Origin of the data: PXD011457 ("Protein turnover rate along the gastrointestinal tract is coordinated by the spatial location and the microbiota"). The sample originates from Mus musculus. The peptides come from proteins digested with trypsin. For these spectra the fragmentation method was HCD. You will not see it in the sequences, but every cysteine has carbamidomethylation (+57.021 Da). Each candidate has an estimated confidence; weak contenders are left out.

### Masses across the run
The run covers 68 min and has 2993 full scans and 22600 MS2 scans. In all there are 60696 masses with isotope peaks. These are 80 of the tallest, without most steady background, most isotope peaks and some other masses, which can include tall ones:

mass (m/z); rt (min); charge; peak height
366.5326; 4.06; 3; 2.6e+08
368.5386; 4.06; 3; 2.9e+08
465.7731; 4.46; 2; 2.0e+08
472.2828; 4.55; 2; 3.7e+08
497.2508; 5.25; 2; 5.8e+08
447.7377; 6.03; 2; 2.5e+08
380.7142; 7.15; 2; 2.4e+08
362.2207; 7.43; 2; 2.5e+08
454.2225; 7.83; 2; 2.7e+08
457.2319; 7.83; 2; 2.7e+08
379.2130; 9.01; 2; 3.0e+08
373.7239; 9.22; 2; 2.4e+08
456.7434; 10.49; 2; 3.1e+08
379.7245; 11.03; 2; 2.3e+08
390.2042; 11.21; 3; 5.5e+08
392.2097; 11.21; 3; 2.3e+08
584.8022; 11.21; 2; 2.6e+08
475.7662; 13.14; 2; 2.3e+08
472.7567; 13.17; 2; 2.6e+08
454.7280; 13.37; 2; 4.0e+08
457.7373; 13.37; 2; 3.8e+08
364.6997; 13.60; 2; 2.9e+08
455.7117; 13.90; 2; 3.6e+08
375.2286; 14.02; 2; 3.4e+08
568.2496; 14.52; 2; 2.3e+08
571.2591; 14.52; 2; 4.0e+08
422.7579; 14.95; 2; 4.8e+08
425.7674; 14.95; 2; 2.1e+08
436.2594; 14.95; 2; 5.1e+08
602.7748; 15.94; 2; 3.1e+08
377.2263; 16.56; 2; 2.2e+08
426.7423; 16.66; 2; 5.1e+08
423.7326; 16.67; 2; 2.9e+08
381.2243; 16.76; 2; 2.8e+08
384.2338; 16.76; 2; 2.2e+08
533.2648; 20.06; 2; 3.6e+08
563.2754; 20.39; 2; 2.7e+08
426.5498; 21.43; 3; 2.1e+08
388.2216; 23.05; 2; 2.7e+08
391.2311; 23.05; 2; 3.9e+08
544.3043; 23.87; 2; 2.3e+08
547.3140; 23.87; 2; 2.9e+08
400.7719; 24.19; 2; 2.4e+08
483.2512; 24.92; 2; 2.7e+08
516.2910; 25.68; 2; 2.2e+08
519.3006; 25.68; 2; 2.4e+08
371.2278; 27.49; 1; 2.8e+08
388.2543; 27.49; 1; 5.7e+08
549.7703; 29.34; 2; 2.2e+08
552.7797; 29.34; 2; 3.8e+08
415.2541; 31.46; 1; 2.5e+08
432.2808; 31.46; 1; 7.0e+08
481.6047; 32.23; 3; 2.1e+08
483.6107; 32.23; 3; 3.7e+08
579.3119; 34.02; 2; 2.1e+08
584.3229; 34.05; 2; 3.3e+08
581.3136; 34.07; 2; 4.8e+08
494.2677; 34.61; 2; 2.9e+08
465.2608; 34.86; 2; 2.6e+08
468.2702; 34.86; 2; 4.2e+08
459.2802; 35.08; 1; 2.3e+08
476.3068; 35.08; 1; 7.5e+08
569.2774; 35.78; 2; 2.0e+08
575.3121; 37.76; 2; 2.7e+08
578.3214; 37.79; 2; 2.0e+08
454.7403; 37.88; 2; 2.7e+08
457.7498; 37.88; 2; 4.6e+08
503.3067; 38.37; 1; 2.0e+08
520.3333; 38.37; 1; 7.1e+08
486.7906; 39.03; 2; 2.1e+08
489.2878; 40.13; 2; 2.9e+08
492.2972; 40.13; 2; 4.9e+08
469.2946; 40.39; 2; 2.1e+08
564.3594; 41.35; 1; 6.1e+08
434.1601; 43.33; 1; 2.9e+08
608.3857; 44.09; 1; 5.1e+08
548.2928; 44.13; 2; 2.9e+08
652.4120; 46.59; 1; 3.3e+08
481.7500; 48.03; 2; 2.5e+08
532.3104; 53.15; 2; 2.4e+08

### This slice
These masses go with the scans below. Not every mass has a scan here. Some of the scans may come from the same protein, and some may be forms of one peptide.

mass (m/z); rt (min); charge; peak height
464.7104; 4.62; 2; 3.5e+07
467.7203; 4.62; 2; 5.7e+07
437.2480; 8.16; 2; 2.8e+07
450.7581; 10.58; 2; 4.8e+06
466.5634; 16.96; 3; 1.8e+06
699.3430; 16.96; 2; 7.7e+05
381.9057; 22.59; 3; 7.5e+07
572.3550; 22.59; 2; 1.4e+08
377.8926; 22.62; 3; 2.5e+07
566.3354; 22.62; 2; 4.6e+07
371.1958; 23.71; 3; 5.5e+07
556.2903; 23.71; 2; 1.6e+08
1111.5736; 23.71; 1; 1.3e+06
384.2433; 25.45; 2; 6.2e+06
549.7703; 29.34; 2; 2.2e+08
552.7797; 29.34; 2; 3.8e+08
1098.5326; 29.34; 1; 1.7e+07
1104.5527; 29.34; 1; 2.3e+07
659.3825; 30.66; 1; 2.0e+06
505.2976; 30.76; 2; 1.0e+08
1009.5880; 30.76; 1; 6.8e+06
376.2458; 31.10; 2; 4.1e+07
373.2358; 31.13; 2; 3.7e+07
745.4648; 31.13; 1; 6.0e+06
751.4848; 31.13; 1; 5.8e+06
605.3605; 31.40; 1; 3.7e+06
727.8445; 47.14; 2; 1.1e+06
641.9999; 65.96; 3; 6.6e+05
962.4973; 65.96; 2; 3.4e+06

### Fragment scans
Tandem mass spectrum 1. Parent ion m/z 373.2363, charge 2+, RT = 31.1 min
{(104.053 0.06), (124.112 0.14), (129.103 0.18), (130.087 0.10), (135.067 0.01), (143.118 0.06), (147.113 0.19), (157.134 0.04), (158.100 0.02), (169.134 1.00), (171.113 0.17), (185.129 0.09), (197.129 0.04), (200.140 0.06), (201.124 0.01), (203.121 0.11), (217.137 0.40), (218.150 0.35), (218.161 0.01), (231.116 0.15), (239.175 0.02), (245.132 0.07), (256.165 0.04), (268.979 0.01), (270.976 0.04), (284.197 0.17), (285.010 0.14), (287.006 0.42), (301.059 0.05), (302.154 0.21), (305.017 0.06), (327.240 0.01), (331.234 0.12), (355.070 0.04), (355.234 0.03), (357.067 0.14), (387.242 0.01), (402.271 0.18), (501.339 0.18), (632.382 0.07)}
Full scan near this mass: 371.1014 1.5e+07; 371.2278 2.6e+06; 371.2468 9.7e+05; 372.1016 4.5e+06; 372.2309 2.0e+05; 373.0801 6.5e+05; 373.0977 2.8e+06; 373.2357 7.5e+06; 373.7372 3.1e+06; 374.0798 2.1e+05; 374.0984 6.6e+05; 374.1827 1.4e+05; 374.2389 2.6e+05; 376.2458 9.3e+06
Labelled peaks:
| m/z | ion |
|---|---|
| 147.11 | y1 +K |
| 218.15 | y2 +A |
| 331.23 | y3 +L |
| 402.27 | y4 +A |
| 501.34 | y5 +V |
| 632.38 | y6 +M |
| 245.13 | b2 +LM |
| 129.10 | y1-H2O |
| 130.09 | y1-NH3 |
| 200.14 | y2-H2O |
| 201.12 | y2-NH3 |
| 217.14 | a2 |
| 256.17 | internal-ALA |
| 284.20 | internal-VAL |
| 302.15 | internal-MVA |
| 355.23 | internal-VALA |
| 104.05 | Imm-M |
Matches: {"LMVALAK": "99%"}

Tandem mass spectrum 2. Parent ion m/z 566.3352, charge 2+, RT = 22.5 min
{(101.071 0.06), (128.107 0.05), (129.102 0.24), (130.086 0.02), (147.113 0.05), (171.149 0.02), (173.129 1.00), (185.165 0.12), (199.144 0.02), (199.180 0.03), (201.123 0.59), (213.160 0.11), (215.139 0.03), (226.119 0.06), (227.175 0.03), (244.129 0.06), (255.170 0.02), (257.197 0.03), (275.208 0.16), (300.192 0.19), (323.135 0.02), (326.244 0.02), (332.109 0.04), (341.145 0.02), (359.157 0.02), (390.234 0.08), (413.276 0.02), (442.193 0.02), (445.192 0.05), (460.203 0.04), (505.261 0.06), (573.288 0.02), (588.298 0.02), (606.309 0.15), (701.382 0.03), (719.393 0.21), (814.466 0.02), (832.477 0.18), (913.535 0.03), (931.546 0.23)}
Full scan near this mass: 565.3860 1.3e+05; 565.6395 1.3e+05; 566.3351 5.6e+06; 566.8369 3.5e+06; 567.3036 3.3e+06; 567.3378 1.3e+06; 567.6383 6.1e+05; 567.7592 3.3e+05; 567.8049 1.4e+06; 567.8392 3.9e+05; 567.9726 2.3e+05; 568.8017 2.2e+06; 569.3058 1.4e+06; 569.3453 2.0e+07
Labelled peaks:
| m/z | ion |
|---|---|
| 147.11 | y1 +K |
| 275.21 | y2 +K |
| 390.23 | y3 +D |
| 505.26 | y4 +D |
| 606.31 | y5 +T |
| 719.39 | y6 +L |
| 832.48 | y7 +L |
| 931.55 | y8 +V |
| 201.12 | b2 +TV |
| 300.19 | b3 +V |
| 413.28 | b4 +L |
| 129.10 | y1-H2O |
| 130.09 | y1-NH3 |
| 257.20 | y2-H2O |
| 588.30 | y5-H2O |
| 701.38 | y6-H2O |
| 814.47 | y7-H2O |
| 913.54 | y8-H2O |
| 173.13 | a2 |
| 171.15 | internal-VV-CO |
| 185.17 | internal-VL-CO |
| 199.14 | internal-VV |
| 199.18 | internal-LL-CO |
| 213.16 | internal-VL |
| 215.14 | internal-LT |
| 227.18 | internal-LL |
| 244.13 | internal-DK |
| 326.24 | internal-VLL |
| 332.11 | internal-TDD |
| 359.16 | internal-DDK |
| 445.19 | internal-LTDD |
| 460.20 | internal-TDDK |
Matches: {"TVVLLTDDKK": "99%"}

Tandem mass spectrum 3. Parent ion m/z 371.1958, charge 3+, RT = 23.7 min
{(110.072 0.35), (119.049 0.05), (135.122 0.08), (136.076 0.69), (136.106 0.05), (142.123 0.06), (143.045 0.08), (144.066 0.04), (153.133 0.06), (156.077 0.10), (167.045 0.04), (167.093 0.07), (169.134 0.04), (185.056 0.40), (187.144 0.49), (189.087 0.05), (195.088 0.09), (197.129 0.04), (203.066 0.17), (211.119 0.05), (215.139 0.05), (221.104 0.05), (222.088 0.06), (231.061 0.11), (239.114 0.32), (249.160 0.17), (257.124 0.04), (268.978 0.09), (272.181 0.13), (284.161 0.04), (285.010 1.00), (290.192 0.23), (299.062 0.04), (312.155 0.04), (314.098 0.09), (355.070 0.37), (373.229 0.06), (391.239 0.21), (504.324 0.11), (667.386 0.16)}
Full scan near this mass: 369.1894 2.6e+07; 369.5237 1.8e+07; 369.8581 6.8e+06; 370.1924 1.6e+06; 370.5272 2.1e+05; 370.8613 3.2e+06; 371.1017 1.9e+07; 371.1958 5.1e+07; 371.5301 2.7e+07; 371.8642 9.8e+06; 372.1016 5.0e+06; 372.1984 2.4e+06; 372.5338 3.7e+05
Labelled peaks:
| m/z | ion |
|---|---|
| 153.13 | y1 +K(+6) |
| 290.19 | y2 +H |
| 391.24 | y3 +T |
| 504.32 | y4 +L |
| 667.39 | y5 +Y |
| 231.06 | b2 +DD |
| 135.12 | y1-H2O |
| 136.11 | y1-NH3 |
| 272.18 | y2-H2O |
| 373.23 | y3-H2O |
| 314.10 | b3-H2O |
| 203.07 | a2 |
| 110.07 | Imm-H |
| 136.08 | Imm-Y |
Matches: {"DDTIYLTHK(+6)": "99%"}

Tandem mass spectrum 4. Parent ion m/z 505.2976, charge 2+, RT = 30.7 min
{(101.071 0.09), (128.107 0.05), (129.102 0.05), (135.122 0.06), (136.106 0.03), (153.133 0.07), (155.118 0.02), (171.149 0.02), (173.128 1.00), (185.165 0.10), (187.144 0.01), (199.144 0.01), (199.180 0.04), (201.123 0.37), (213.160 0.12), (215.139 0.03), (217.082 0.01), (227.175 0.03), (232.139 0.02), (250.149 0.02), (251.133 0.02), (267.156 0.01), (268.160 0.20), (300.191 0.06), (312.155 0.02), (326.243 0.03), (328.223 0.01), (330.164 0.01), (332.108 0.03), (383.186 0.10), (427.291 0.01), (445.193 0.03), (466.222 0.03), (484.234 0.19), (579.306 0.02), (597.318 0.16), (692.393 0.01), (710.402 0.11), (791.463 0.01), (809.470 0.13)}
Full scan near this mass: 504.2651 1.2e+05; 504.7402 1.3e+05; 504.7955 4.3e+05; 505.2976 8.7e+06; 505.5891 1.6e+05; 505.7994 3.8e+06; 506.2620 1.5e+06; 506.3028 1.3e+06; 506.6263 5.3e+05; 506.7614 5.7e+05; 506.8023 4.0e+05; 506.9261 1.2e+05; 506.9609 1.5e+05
Relative to scan 2, the neutral mass is about 122.08 Da lighter. The peaks in common include that scan's b2 and b3. Shifted by that mass: that scan's y2 to 153.13 (y1 here), y3 to 268.16 (y2 here), y4 to 383.19 (y3 here), y5 to 484.23 (y4 here), y6 to 597.32 (y5 here).
Labelled peaks:
| m/z | ion |
|---|---|
| 153.13 | y1 +K(+6) |
| 268.16 | y2 +D |
| 383.19 | y3 +D |
| 484.23 | y4 +T |
| 597.32 | y5 +L |
| 710.40 | y6 +L |
| 809.47 | y7 +V |
| 201.12 | b2 +TV |
| 300.19 | b3 +V |
| 135.12 | y1-H2O |
| 136.11 | y1-NH3 |
| 250.15 | y2-H2O |
| 251.13 | y2-NH3 |
| 466.22 | y4-H2O |
| 579.31 | y5-H2O |
| 692.39 | y6-H2O |
| 791.46 | y7-H2O |
| 173.13 | a2 |
| 171.15 | internal-VV-CO |
| 185.17 | internal-VL-CO |
| 187.14 | internal-LT-CO |
| 199.14 | internal-VV |
| 199.18 | internal-LL-CO |
| 213.16 | internal-VL |
| 215.14 | internal-LT |
| 217.08 | internal-TD |
| 227.18 | internal-LL |
| 312.16 | internal-LTD-H2O |
| 326.24 | internal-VLL |
| 328.22 | internal-LLT |
| 330.16 | internal-LTD |
| 332.11 | internal-TDD |
| 427.29 | internal-VLLT |
| 445.19 | internal-LTDD |
Matches: {"TVVLLTDDK(+6)": "99%"}

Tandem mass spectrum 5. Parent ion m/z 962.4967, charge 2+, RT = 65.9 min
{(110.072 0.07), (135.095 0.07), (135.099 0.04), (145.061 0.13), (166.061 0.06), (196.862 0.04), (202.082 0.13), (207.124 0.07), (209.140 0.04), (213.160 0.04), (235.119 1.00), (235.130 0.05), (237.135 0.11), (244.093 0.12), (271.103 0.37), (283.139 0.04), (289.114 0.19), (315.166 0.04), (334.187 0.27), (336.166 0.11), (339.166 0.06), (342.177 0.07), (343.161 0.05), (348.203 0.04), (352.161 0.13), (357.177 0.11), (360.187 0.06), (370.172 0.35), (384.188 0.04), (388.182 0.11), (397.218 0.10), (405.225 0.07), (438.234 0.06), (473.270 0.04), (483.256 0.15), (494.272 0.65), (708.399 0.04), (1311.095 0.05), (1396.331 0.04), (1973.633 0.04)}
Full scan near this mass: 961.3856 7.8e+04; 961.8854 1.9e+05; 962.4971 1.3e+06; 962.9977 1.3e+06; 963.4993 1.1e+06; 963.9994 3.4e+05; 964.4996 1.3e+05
Labelled peaks:
| m/z | ion |
|---|---|
| 397.22 | y4 |
| 494.27 | y5 +P |
| 708.40 | y7 +TL |
| 145.06 | b2 +SG |
| 202.08 | b3 +G |
| 289.11 | b4 +S |
| 388.18 | b5 +V |
| 271.10 | b4-H2O |
| 370.17 | b5-H2O |
| 483.26 | b6-H2O |
| 360.19 | a5 |
| 207.12 | internal-PH-CO |
| 209.14 | internal-HV-CO |
| 213.16 | internal-VL |
| 235.12 | internal-PH |
| 237.14 | internal-HV |
| 244.09 | internal-NE |
| 334.19 | internal-PHV |
| 339.17 | internal-LNE-H2O |
| 348.20 | internal-LPH |
| 357.18 | internal-LNE |
| 405.23 | internal-PHVA |
| 110.07 | Imm-H |
Matches: {"SGGSVLLNEMEVTLPHVAA": "90%"}

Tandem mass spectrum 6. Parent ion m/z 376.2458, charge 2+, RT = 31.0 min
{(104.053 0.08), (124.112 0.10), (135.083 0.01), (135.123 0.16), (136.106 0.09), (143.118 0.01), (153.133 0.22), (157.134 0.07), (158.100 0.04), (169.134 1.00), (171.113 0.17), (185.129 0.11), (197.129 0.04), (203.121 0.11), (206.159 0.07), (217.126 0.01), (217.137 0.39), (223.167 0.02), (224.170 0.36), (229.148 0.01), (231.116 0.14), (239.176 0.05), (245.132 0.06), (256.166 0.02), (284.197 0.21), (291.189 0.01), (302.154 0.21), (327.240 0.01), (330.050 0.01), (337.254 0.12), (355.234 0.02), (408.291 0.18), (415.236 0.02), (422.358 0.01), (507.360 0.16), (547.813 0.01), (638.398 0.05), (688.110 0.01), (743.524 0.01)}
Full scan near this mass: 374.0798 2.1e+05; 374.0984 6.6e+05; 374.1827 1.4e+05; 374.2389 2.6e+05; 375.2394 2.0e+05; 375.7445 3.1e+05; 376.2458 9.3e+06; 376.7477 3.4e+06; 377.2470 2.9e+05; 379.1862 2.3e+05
Against scan 1, this peptide measures about 6.02 Da heavier. Recurring here: scan 1's b2. Moved by the same mass: scan 1's y1 to 153.13, y2 to 224.17, y3 to 337.25, y4 to 408.29, y5 to 507.36.
Labelled peaks:
| m/z | ion |
|---|---|
| 153.13 | y1 +K(+6) |
| 224.17 | y2 +A |
| 337.25 | y3 +L |
| 408.29 | y4 +A |
| 507.36 | y5 +V |
| 638.40 | y6 +M |
| 245.13 | b2 +LM |
| 415.24 | b4 +VA |
| 135.12 | y1-H2O |
| 136.11 | y1-NH3 |
| 206.16 | y2-H2O |
| 217.14 | a2 |
| 256.17 | internal-ALA |
| 284.20 | internal-VAL |
| 302.15 | internal-MVA |
| 355.23 | internal-VALA |
| 104.05 | Imm-M |
Matches: {"LMVALAK(+6)": "99%"}

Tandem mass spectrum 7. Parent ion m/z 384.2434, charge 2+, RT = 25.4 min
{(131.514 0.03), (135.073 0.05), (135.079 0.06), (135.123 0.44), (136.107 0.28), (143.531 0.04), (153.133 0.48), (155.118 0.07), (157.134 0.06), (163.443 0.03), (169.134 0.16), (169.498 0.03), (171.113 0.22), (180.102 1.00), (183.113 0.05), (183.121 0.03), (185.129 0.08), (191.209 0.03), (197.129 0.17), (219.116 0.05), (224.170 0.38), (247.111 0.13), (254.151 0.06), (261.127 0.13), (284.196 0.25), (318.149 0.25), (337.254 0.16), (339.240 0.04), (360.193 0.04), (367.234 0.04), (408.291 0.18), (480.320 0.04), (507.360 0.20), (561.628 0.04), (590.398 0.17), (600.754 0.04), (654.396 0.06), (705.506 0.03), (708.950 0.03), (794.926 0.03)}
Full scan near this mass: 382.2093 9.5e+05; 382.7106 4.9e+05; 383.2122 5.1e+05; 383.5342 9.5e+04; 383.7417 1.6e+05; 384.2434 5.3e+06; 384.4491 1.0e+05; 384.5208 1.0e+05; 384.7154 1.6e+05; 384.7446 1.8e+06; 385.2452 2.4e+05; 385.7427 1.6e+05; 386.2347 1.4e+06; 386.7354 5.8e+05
Relative to scan 6, the neutral mass is about 16.00 Da heavier. Shared peaks include scan 6's y1, y2, y3, y4 and y5. Moved by the same mass: scan 6's b2 to 261.13, y6 to 654.40.
Labelled peaks:
| m/z | ion |
|---|---|
| 153.13 | y1 +K(+6) |
| 224.17 | y2 +A |
| 337.25 | y3 +L |
| 408.29 | y4 +A |
| 507.36 | y5 +V |
| 654.40 | y6 +M(ox) |
| 261.13 | b2 +LM(ox) |
| 360.19 | b3 +V |
| 135.12 | y1-H2O |
| 136.11 | y1-NH3 |
| 590.40 | y6-CH4SO |
| 197.13 | b2-CH4SO |
| 367.23 | b4-CH4SO |
| 480.32 | b5-CH4SO |
| 284.20 | internal-VAL |
| 318.15 | internal-M(ox)VA |
Matches: {"LM(ox)VALAK(+6)": "99%"}

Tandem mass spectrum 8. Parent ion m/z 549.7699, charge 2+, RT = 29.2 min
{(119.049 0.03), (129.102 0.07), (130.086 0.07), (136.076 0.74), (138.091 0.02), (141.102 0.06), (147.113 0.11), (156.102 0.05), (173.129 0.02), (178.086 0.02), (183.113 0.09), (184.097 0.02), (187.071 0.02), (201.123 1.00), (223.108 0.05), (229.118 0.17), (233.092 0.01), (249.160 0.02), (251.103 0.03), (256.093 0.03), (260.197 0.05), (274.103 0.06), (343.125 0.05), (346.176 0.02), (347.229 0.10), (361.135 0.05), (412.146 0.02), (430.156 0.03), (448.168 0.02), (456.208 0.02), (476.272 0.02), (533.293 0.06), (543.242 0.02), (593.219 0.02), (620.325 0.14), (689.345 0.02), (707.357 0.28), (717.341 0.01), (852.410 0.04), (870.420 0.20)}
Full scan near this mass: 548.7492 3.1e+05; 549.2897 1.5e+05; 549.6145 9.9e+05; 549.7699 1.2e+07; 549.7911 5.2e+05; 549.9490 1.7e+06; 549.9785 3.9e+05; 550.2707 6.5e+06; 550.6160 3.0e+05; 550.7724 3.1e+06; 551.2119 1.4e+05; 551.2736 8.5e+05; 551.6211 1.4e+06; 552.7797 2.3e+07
Labelled peaks:
| m/z | ion |
|---|---|
| 147.11 | y1 +K |
| 260.20 | y2 +I |
| 347.23 | y3 +S |
| 476.27 | y4 +E |
| 533.29 | y5 +G |
| 620.33 | y6 +S |
| 707.36 | y7 +S |
| 870.42 | y8 +Y |
| 229.12 | b2 +DL |
| 129.10 | y1-H2O |
| 130.09 | y1-NH3 |
| 689.35 | y7-H2O |
| 852.41 | y8-H2O |
| 201.12 | a2 |
| 187.07 | internal-GE |
| 223.11 | internal-YS-CO |
| 233.09 | internal-YS-H2O |
| 251.10 | internal-YS |
| 256.09 | internal-SGE-H2O |
| 274.10 | internal-SGE |
| 361.14 | internal-SSGE |
| 136.08 | Imm-Y |
Matches: {"DLYSSGESIK": "99%"}

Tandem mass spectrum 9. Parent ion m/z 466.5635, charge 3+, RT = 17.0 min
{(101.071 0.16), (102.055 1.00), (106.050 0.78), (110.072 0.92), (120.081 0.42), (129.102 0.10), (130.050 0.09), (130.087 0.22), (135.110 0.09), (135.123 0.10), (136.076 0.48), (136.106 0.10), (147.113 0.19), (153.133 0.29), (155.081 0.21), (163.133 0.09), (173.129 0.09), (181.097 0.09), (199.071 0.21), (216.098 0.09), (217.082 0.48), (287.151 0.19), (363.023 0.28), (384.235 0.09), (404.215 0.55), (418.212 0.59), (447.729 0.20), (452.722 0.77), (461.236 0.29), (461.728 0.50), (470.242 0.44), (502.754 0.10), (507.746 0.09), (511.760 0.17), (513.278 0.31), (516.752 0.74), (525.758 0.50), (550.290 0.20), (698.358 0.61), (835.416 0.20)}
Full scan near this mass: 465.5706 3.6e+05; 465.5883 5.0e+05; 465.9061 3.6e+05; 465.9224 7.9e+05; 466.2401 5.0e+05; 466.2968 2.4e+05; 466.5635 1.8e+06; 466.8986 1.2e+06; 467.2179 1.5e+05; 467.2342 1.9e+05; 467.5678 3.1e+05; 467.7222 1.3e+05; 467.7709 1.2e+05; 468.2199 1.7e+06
Labelled peaks:
| m/z | ion |
|---|---|
| 106.05 | y1 +S |
| 384.24 | b4 |
| 513.28 | b5 +E |
| 698.36 | b8 +AGG |
| 835.42 | b9 +H |
| 418.21 | b9^2 |
| 461.73 | b10^2 +S |
| 525.76 | b11^2 +Q |
| 217.08 | y2-H2O |
| 452.72 | b10-H2O^2 |
| 516.75 | b11-H2O^2 |
| 216.10 | internal-SQ |
| 101.07 | Imm-Q |
| 102.06 | Imm-E |
| 110.07 | Imm-H |
Matches: {"RGLGEAGGHSQIES": "99%"}

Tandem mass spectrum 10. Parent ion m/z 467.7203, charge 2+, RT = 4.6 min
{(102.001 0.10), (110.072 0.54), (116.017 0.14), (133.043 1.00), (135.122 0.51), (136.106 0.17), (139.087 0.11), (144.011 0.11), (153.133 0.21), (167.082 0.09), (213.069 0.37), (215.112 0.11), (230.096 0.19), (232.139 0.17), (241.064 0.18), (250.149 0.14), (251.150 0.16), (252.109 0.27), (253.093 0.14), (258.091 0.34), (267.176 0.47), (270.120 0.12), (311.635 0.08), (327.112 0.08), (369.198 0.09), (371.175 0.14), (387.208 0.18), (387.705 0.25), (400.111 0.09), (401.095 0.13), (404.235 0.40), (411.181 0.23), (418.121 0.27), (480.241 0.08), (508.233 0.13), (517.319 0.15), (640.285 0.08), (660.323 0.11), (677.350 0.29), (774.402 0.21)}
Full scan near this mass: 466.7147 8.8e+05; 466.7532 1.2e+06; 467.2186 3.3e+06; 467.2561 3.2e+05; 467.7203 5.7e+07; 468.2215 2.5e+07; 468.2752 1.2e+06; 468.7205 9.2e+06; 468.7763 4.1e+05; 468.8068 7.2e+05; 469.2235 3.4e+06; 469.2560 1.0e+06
Labelled peaks:
| m/z | ion |
|---|---|
| 153.13 | y1 +K(+6) |
| 267.18 | y2 +N |
| 404.24 | y3 +H |
| 517.32 | y4 +I |
| 677.35 | y5 +C |
| 774.40 | y6 +P |
| 387.71 | y6^2 |
| 258.09 | b2 +CP |
| 418.12 | b3 +C |
| 135.12 | y1-H2O |
| 136.11 | y1-NH3 |
| 250.15 | y2-NH3 |
| 387.21 | y3-NH3 |
| 660.32 | y5-NH3 |
| 400.11 | b3-H2O |
| 133.04 | a1 |
| 230.10 | a2 |
| 251.15 | internal-IH |
| 252.11 | internal-HN |
| 371.18 | internal-PCI |
| 411.18 | internal-CIH |
| 508.23 | internal-PCIH |
| 110.07 | Imm-H |
Matches: {"CPCIHNK(+6)": "99%"}

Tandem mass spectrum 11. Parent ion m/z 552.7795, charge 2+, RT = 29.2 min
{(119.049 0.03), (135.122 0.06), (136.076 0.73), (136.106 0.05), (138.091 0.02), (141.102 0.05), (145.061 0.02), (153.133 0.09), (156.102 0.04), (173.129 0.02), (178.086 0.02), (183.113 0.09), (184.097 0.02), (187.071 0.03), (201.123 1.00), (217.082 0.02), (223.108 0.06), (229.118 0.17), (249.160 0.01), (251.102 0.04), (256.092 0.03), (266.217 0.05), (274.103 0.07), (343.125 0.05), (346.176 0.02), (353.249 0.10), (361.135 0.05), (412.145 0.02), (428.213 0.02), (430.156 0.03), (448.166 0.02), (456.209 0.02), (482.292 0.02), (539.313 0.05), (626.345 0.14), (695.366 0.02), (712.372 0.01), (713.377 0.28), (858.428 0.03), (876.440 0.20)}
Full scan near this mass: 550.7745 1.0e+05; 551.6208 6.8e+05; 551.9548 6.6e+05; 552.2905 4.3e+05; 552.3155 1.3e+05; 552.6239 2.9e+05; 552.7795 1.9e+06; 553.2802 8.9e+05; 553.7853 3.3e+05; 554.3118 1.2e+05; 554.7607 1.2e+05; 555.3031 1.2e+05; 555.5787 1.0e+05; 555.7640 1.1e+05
Compared with scan 8, the neutral mass is about 6.02 Da heavier. The peaks in common include scan 8's b2. Moved by the same mass: scan 8's y1 to 153.13, y2 to 266.22, y3 to 353.25, y4 to 482.29, y5 to 539.31.
Labelled peaks:
| m/z | ion |
|---|---|
| 153.13 | y1 +K(+6) |
| 266.22 | y2 +I |
| 353.25 | y3 +S |
| 482.29 | y4 +E |
| 539.31 | y5 +G |
| 626.35 | y6 +S |
| 713.38 | y7 +S |
| 876.44 | y8 +Y |
| 229.12 | b2 +DL |
| 135.12 | y1-H2O |
| 136.11 | y1-NH3 |
| 695.37 | y7-H2O |
| 858.43 | y8-H2O |
| 201.12 | a2 |
| 145.06 | internal-SG |
| 187.07 | internal-GE |
| 217.08 | internal-ES |
| 223.11 | internal-YS-CO |
| 251.10 | internal-YS |
| 256.09 | internal-SGE-H2O |
| 274.10 | internal-SGE |
| 361.14 | internal-SSGE |
| 136.08 | Imm-Y |
Matches: {"DLYSSGESIK(+6)": "99%"}

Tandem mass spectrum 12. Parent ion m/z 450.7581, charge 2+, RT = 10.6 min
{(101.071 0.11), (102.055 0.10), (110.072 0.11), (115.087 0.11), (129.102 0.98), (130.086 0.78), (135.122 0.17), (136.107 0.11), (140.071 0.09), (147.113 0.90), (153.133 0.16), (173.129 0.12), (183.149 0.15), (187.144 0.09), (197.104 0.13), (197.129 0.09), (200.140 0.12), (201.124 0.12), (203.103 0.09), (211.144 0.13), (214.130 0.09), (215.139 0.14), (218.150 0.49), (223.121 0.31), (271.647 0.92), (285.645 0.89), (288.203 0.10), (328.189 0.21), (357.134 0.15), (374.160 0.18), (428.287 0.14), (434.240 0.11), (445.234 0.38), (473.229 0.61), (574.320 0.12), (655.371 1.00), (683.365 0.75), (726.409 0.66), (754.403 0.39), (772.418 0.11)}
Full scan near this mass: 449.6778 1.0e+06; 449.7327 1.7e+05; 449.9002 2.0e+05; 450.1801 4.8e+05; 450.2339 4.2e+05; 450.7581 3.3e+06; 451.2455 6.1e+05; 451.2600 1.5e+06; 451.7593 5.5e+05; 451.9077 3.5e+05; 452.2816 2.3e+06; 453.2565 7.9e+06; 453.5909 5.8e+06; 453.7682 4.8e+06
Labelled peaks:
| m/z | ion |
|---|---|
| 147.11 | y1 +K |
| 218.15 | y2 +A |
| 428.29 | y4 +PL |
| 214.13 | b2 +GR |
| 374.16 | b3 +C |
| 473.23 | b4 +V |
| 285.65 | b5^2 +P |
| 683.37 | b6 +L |
| 754.40 | b7 +A |
| 129.10 | y1-H2O |
| 130.09 | y1-NH3 |
| 200.14 | y2-H2O |
| 201.12 | y2-NH3 |
| 197.10 | b2-NH3 |
| 357.13 | b3-NH3 |
| 445.23 | a4 |
| 655.37 | a6 |
| 726.41 | a7 |
| 183.15 | internal-PL-CO |
| 197.13 | internal-VP |
| 211.14 | internal-PL |
Matches: {"GRCVPLAK": "99%"}

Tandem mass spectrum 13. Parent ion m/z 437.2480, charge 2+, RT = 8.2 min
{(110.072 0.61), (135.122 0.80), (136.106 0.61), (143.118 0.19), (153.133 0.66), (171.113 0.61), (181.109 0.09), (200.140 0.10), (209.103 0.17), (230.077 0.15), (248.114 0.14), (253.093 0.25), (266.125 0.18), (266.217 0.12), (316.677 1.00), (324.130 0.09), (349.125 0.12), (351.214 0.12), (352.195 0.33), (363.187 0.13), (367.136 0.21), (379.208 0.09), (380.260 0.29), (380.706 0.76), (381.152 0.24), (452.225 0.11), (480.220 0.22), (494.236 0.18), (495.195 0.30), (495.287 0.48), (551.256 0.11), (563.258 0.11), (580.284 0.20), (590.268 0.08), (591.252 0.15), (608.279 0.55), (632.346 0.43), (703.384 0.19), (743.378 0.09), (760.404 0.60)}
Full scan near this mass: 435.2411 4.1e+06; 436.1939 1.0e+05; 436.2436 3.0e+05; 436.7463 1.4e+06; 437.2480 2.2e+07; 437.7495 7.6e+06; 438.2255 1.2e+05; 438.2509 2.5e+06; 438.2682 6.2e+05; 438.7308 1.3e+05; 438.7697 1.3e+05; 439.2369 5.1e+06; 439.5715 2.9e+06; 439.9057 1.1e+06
Labelled peaks:
| m/z | ion |
|---|---|
| 153.13 | y1 +K(+6) |
| 266.22 | y2 +L |
| 380.26 | y3 +N |
| 495.29 | y4 +D |
| 632.35 | y5 +H |
| 316.68 | y5^2 |
| 703.38 | y6 +A |
| 352.20 | y6^2 |
| 760.40 | y7 +G |
| 380.71 | y7^2 |
| 171.11 | b2 +LG |
| 379.21 | b4 +AH |
| 494.24 | b5 +D |
| 608.28 | b6 +N |
| 135.12 | y1-H2O |
| 136.11 | y1-NH3 |
| 743.38 | y7-NH3 |
| 590.27 | b6-H2O |
| 591.25 | b6-NH3 |
| 143.12 | a2 |
| 351.21 | a4 |
| 580.28 | a6 |
| 181.11 | internal-AH-CO |
| 209.10 | internal-AH |
| 230.08 | internal-DN |
| 253.09 | internal-HD |
| 266.13 | internal-GAH |
| 324.13 | internal-AHD |
| 367.14 | internal-HDN |
| 381.15 | internal-GAHD |
| 480.22 | internal-HDNL |
| 110.07 | Imm-H |
Matches: {"LGAHDNLK(+6)": "99%"}

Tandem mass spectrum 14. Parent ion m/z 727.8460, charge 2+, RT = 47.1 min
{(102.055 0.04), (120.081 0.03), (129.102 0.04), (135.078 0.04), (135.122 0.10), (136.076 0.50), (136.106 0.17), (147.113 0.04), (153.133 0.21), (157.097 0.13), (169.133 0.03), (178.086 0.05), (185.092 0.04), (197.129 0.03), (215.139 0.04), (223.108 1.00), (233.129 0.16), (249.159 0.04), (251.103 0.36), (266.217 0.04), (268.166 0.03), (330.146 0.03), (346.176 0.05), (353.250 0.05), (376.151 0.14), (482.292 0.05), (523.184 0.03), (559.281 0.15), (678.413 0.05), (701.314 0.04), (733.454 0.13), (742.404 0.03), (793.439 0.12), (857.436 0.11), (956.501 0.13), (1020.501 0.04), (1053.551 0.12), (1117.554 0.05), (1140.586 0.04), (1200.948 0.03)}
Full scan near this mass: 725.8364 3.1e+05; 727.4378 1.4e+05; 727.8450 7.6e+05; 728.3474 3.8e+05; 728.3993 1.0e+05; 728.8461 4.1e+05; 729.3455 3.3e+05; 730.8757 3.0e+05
Labelled peaks:
| m/z | ion |
|---|---|
| 153.13 | y1 +K(+6) |
| 266.22 | y2 +I |
| 353.25 | y3 +S |
| 482.29 | y4 +E |
| 742.40 | y6 +M(ox)L |
| 857.44 | y7 +D |
| 1020.50 | y8 +Y |
| 1117.55 | y9 +P |
| 559.28 | y9^2 |
| 251.10 | b2 +SY |
| 135.12 | y1-H2O |
| 136.11 | y1-NH3 |
| 678.41 | y6-CH4SO |
| 793.44 | y7-CH4SO |
| 956.50 | y8-CH4SO |
| 1053.55 | y9-CH4SO |
| 1140.59 | y10-CH4SO |
| 223.11 | a2 |
| 157.10 | internal-SP-CO |
| 185.09 | internal-SP |
| 376.15 | internal-PYD |
| 523.18 | internal-PYDM(ox) |
| 102.06 | Imm-E |
| 136.08 | Imm-Y |
Matches: {"SYSPYDM(ox)LESIK(+6)": "99%"}

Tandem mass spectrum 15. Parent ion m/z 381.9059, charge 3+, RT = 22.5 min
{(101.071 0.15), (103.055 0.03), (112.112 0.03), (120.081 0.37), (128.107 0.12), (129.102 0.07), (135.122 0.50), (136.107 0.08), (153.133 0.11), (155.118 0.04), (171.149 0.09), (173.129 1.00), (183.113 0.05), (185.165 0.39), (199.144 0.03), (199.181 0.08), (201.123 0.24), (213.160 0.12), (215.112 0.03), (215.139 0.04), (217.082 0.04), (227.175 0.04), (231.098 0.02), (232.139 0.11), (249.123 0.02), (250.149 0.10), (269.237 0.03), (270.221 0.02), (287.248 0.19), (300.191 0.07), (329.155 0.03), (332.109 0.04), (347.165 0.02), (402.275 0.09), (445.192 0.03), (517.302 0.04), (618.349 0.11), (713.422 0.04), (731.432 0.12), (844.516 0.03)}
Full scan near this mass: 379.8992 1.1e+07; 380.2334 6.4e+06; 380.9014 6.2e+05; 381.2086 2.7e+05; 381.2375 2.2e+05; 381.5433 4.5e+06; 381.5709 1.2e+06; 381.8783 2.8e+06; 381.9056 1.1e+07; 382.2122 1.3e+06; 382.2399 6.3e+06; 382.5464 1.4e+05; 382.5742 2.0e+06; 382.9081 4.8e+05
Compared with scan 2, the neutral mass is about 12.04 Da heavier. Shared peaks include scan 2's b2 and b3. Moved by the same mass: that scan's y2 to 287.25, y3 to 402.28, y4 to 517.30, y5 to 618.35, y6 to 731.43.
Labelled peaks:
| m/z | ion |
|---|---|
| 153.13 | y1 +K(+6) |
| 287.25 | y2 +K(+6) |
| 402.28 | y3 +D |
| 517.30 | y4 +D |
| 618.35 | y5 +T |
| 731.43 | y6 +L |
| 844.52 | y7 +L |
| 201.12 | b2 +TV |
| 300.19 | b3 +V |
| 135.12 | y1-H2O |
| 136.11 | y1-NH3 |
| 269.24 | y2-H2O |
| 270.22 | y2-NH3 |
| 250.15 | y4-H2O^2 |
| 713.42 | y6-H2O |
| 183.11 | b2-H2O |
| 173.13 | a2 |
| 171.15 | internal-VV-CO |
| 185.17 | internal-VL-CO |
| 199.14 | internal-VV |
| 199.18 | internal-LL-CO |
| 213.16 | internal-VL |
| 215.14 | internal-LT |
| 217.08 | internal-TD |
| 227.18 | internal-LL |
| 332.11 | internal-TDD |
| 445.19 | internal-LTDD |
Matches: {"TVVLLTDDK(+6)K(+6)": "99%"}

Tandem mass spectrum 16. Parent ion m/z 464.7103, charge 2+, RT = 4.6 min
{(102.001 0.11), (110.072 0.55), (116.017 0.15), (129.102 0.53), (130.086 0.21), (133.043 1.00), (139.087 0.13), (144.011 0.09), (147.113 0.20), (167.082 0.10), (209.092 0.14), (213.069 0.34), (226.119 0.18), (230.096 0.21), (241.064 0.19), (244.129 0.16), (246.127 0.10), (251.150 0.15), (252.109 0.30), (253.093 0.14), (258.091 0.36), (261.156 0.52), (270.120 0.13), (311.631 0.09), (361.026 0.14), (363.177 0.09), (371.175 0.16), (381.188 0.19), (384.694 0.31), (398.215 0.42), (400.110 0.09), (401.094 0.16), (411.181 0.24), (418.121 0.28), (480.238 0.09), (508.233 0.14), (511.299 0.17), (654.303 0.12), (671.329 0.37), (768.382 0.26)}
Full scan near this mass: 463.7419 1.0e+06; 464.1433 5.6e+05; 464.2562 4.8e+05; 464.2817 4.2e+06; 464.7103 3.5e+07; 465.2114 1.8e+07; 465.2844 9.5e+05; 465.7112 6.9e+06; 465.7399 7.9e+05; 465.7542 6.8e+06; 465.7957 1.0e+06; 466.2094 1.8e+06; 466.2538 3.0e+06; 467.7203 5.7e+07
Compared with scan 10, the neutral mass is about 6.02 Da lighter. Recurring here: scan 10's b2 and b3. Moved by the same mass: scan 10's y1 to 147.11, y2 to 261.16, y3 to 398.22, y4 to 511.30, y5 to 671.33.
Labelled peaks:
| m/z | ion |
|---|---|
| 147.11 | y1 +K |
| 261.16 | y2 +N |
| 398.22 | y3 +H |
| 511.30 | y4 +I |
| 671.33 | y5 +C |
| 768.38 | y6 +P |
| 384.69 | y6^2 |
| 258.09 | b2 +CP |
| 418.12 | b3 +C |
| 129.10 | y1-H2O |
| 130.09 | y1-NH3 |
| 244.13 | y2-NH3 |
| 381.19 | y3-NH3 |
| 654.30 | y5-NH3 |
| 400.11 | b3-H2O |
| 133.04 | a1 |
| 230.10 | a2 |
| 251.15 | internal-IH |
| 252.11 | internal-HN |
| 371.18 | internal-PCI |
| 411.18 | internal-CIH |
| 508.23 | internal-PCIH |
| 110.07 | Imm-H |
Matches: {"CPCIHNK": "99%"}

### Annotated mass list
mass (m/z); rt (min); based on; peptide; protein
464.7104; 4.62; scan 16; CPCIHNK; Muc2
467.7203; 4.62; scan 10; CPCIHNK(+6); Muc2
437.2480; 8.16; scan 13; LGAHDNLK(+6); Fabp2
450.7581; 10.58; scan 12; GRCVPLAK; Muc2
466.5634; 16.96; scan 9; RGLGEAGGHSQIES; Muc2
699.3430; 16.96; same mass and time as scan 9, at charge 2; RGLGEAGGHSQIES; Muc2
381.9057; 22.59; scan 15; TVVLLTDDK(+6)K(+6); Muc2
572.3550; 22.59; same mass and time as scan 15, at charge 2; TVVLLTDDK(+6)K(+6); Muc2
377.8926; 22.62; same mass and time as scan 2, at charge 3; TVVLLTDDKK; Muc2
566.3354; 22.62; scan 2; TVVLLTDDKK; Muc2
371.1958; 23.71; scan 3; DDTIYLTHK(+6); Muc2
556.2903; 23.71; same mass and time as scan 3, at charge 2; DDTIYLTHK(+6); Muc2
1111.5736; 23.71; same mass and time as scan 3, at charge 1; DDTIYLTHK(+6); Muc2
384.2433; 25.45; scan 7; LM(ox)VALAK(+6); Anxa2
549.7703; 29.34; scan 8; DLYSSGESIK; Muc2
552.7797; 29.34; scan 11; DLYSSGESIK(+6); Muc2
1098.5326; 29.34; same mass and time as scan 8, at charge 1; DLYSSGESIK; Muc2
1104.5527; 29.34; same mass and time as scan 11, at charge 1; DLYSSGESIK(+6); Muc2
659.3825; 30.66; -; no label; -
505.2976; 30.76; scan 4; TVVLLTDDK(+6); Muc2
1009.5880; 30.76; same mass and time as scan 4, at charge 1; TVVLLTDDK(+6); Muc2
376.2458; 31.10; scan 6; LMVALAK(+6); Anxa2
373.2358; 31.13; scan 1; LMVALAK; Anxa2
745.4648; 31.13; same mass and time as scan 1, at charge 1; LMVALAK; Anxa2
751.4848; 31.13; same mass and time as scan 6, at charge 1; LMVALAK(+6); Anxa2
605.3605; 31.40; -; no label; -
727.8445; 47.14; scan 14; SYSPYDM(ox)LESIK(+6); Anxa2
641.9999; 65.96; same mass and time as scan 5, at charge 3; SGGSVLLNEMEVTLPHVAA; Muc2
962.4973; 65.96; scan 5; SGGSVLLNEMEVTLPHVAA; Muc2

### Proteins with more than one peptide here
- Scans 1, 6, 7 and 14: 2 peptides of Annexin A2 (Anxa2, P07356). These scans cover residues 170-176 and 234-245 of its 339 residues.
- Scans 2, 3, 4, 5, 8, 9, 10, 11, 12, 15 and 16: 8 peptides of Mucin-2 (Muc2, Q80Z19). These scans cover residues 77-90, 97-105, 444-453, 460-478, 708-715 and 818-834 of its 4576 residues.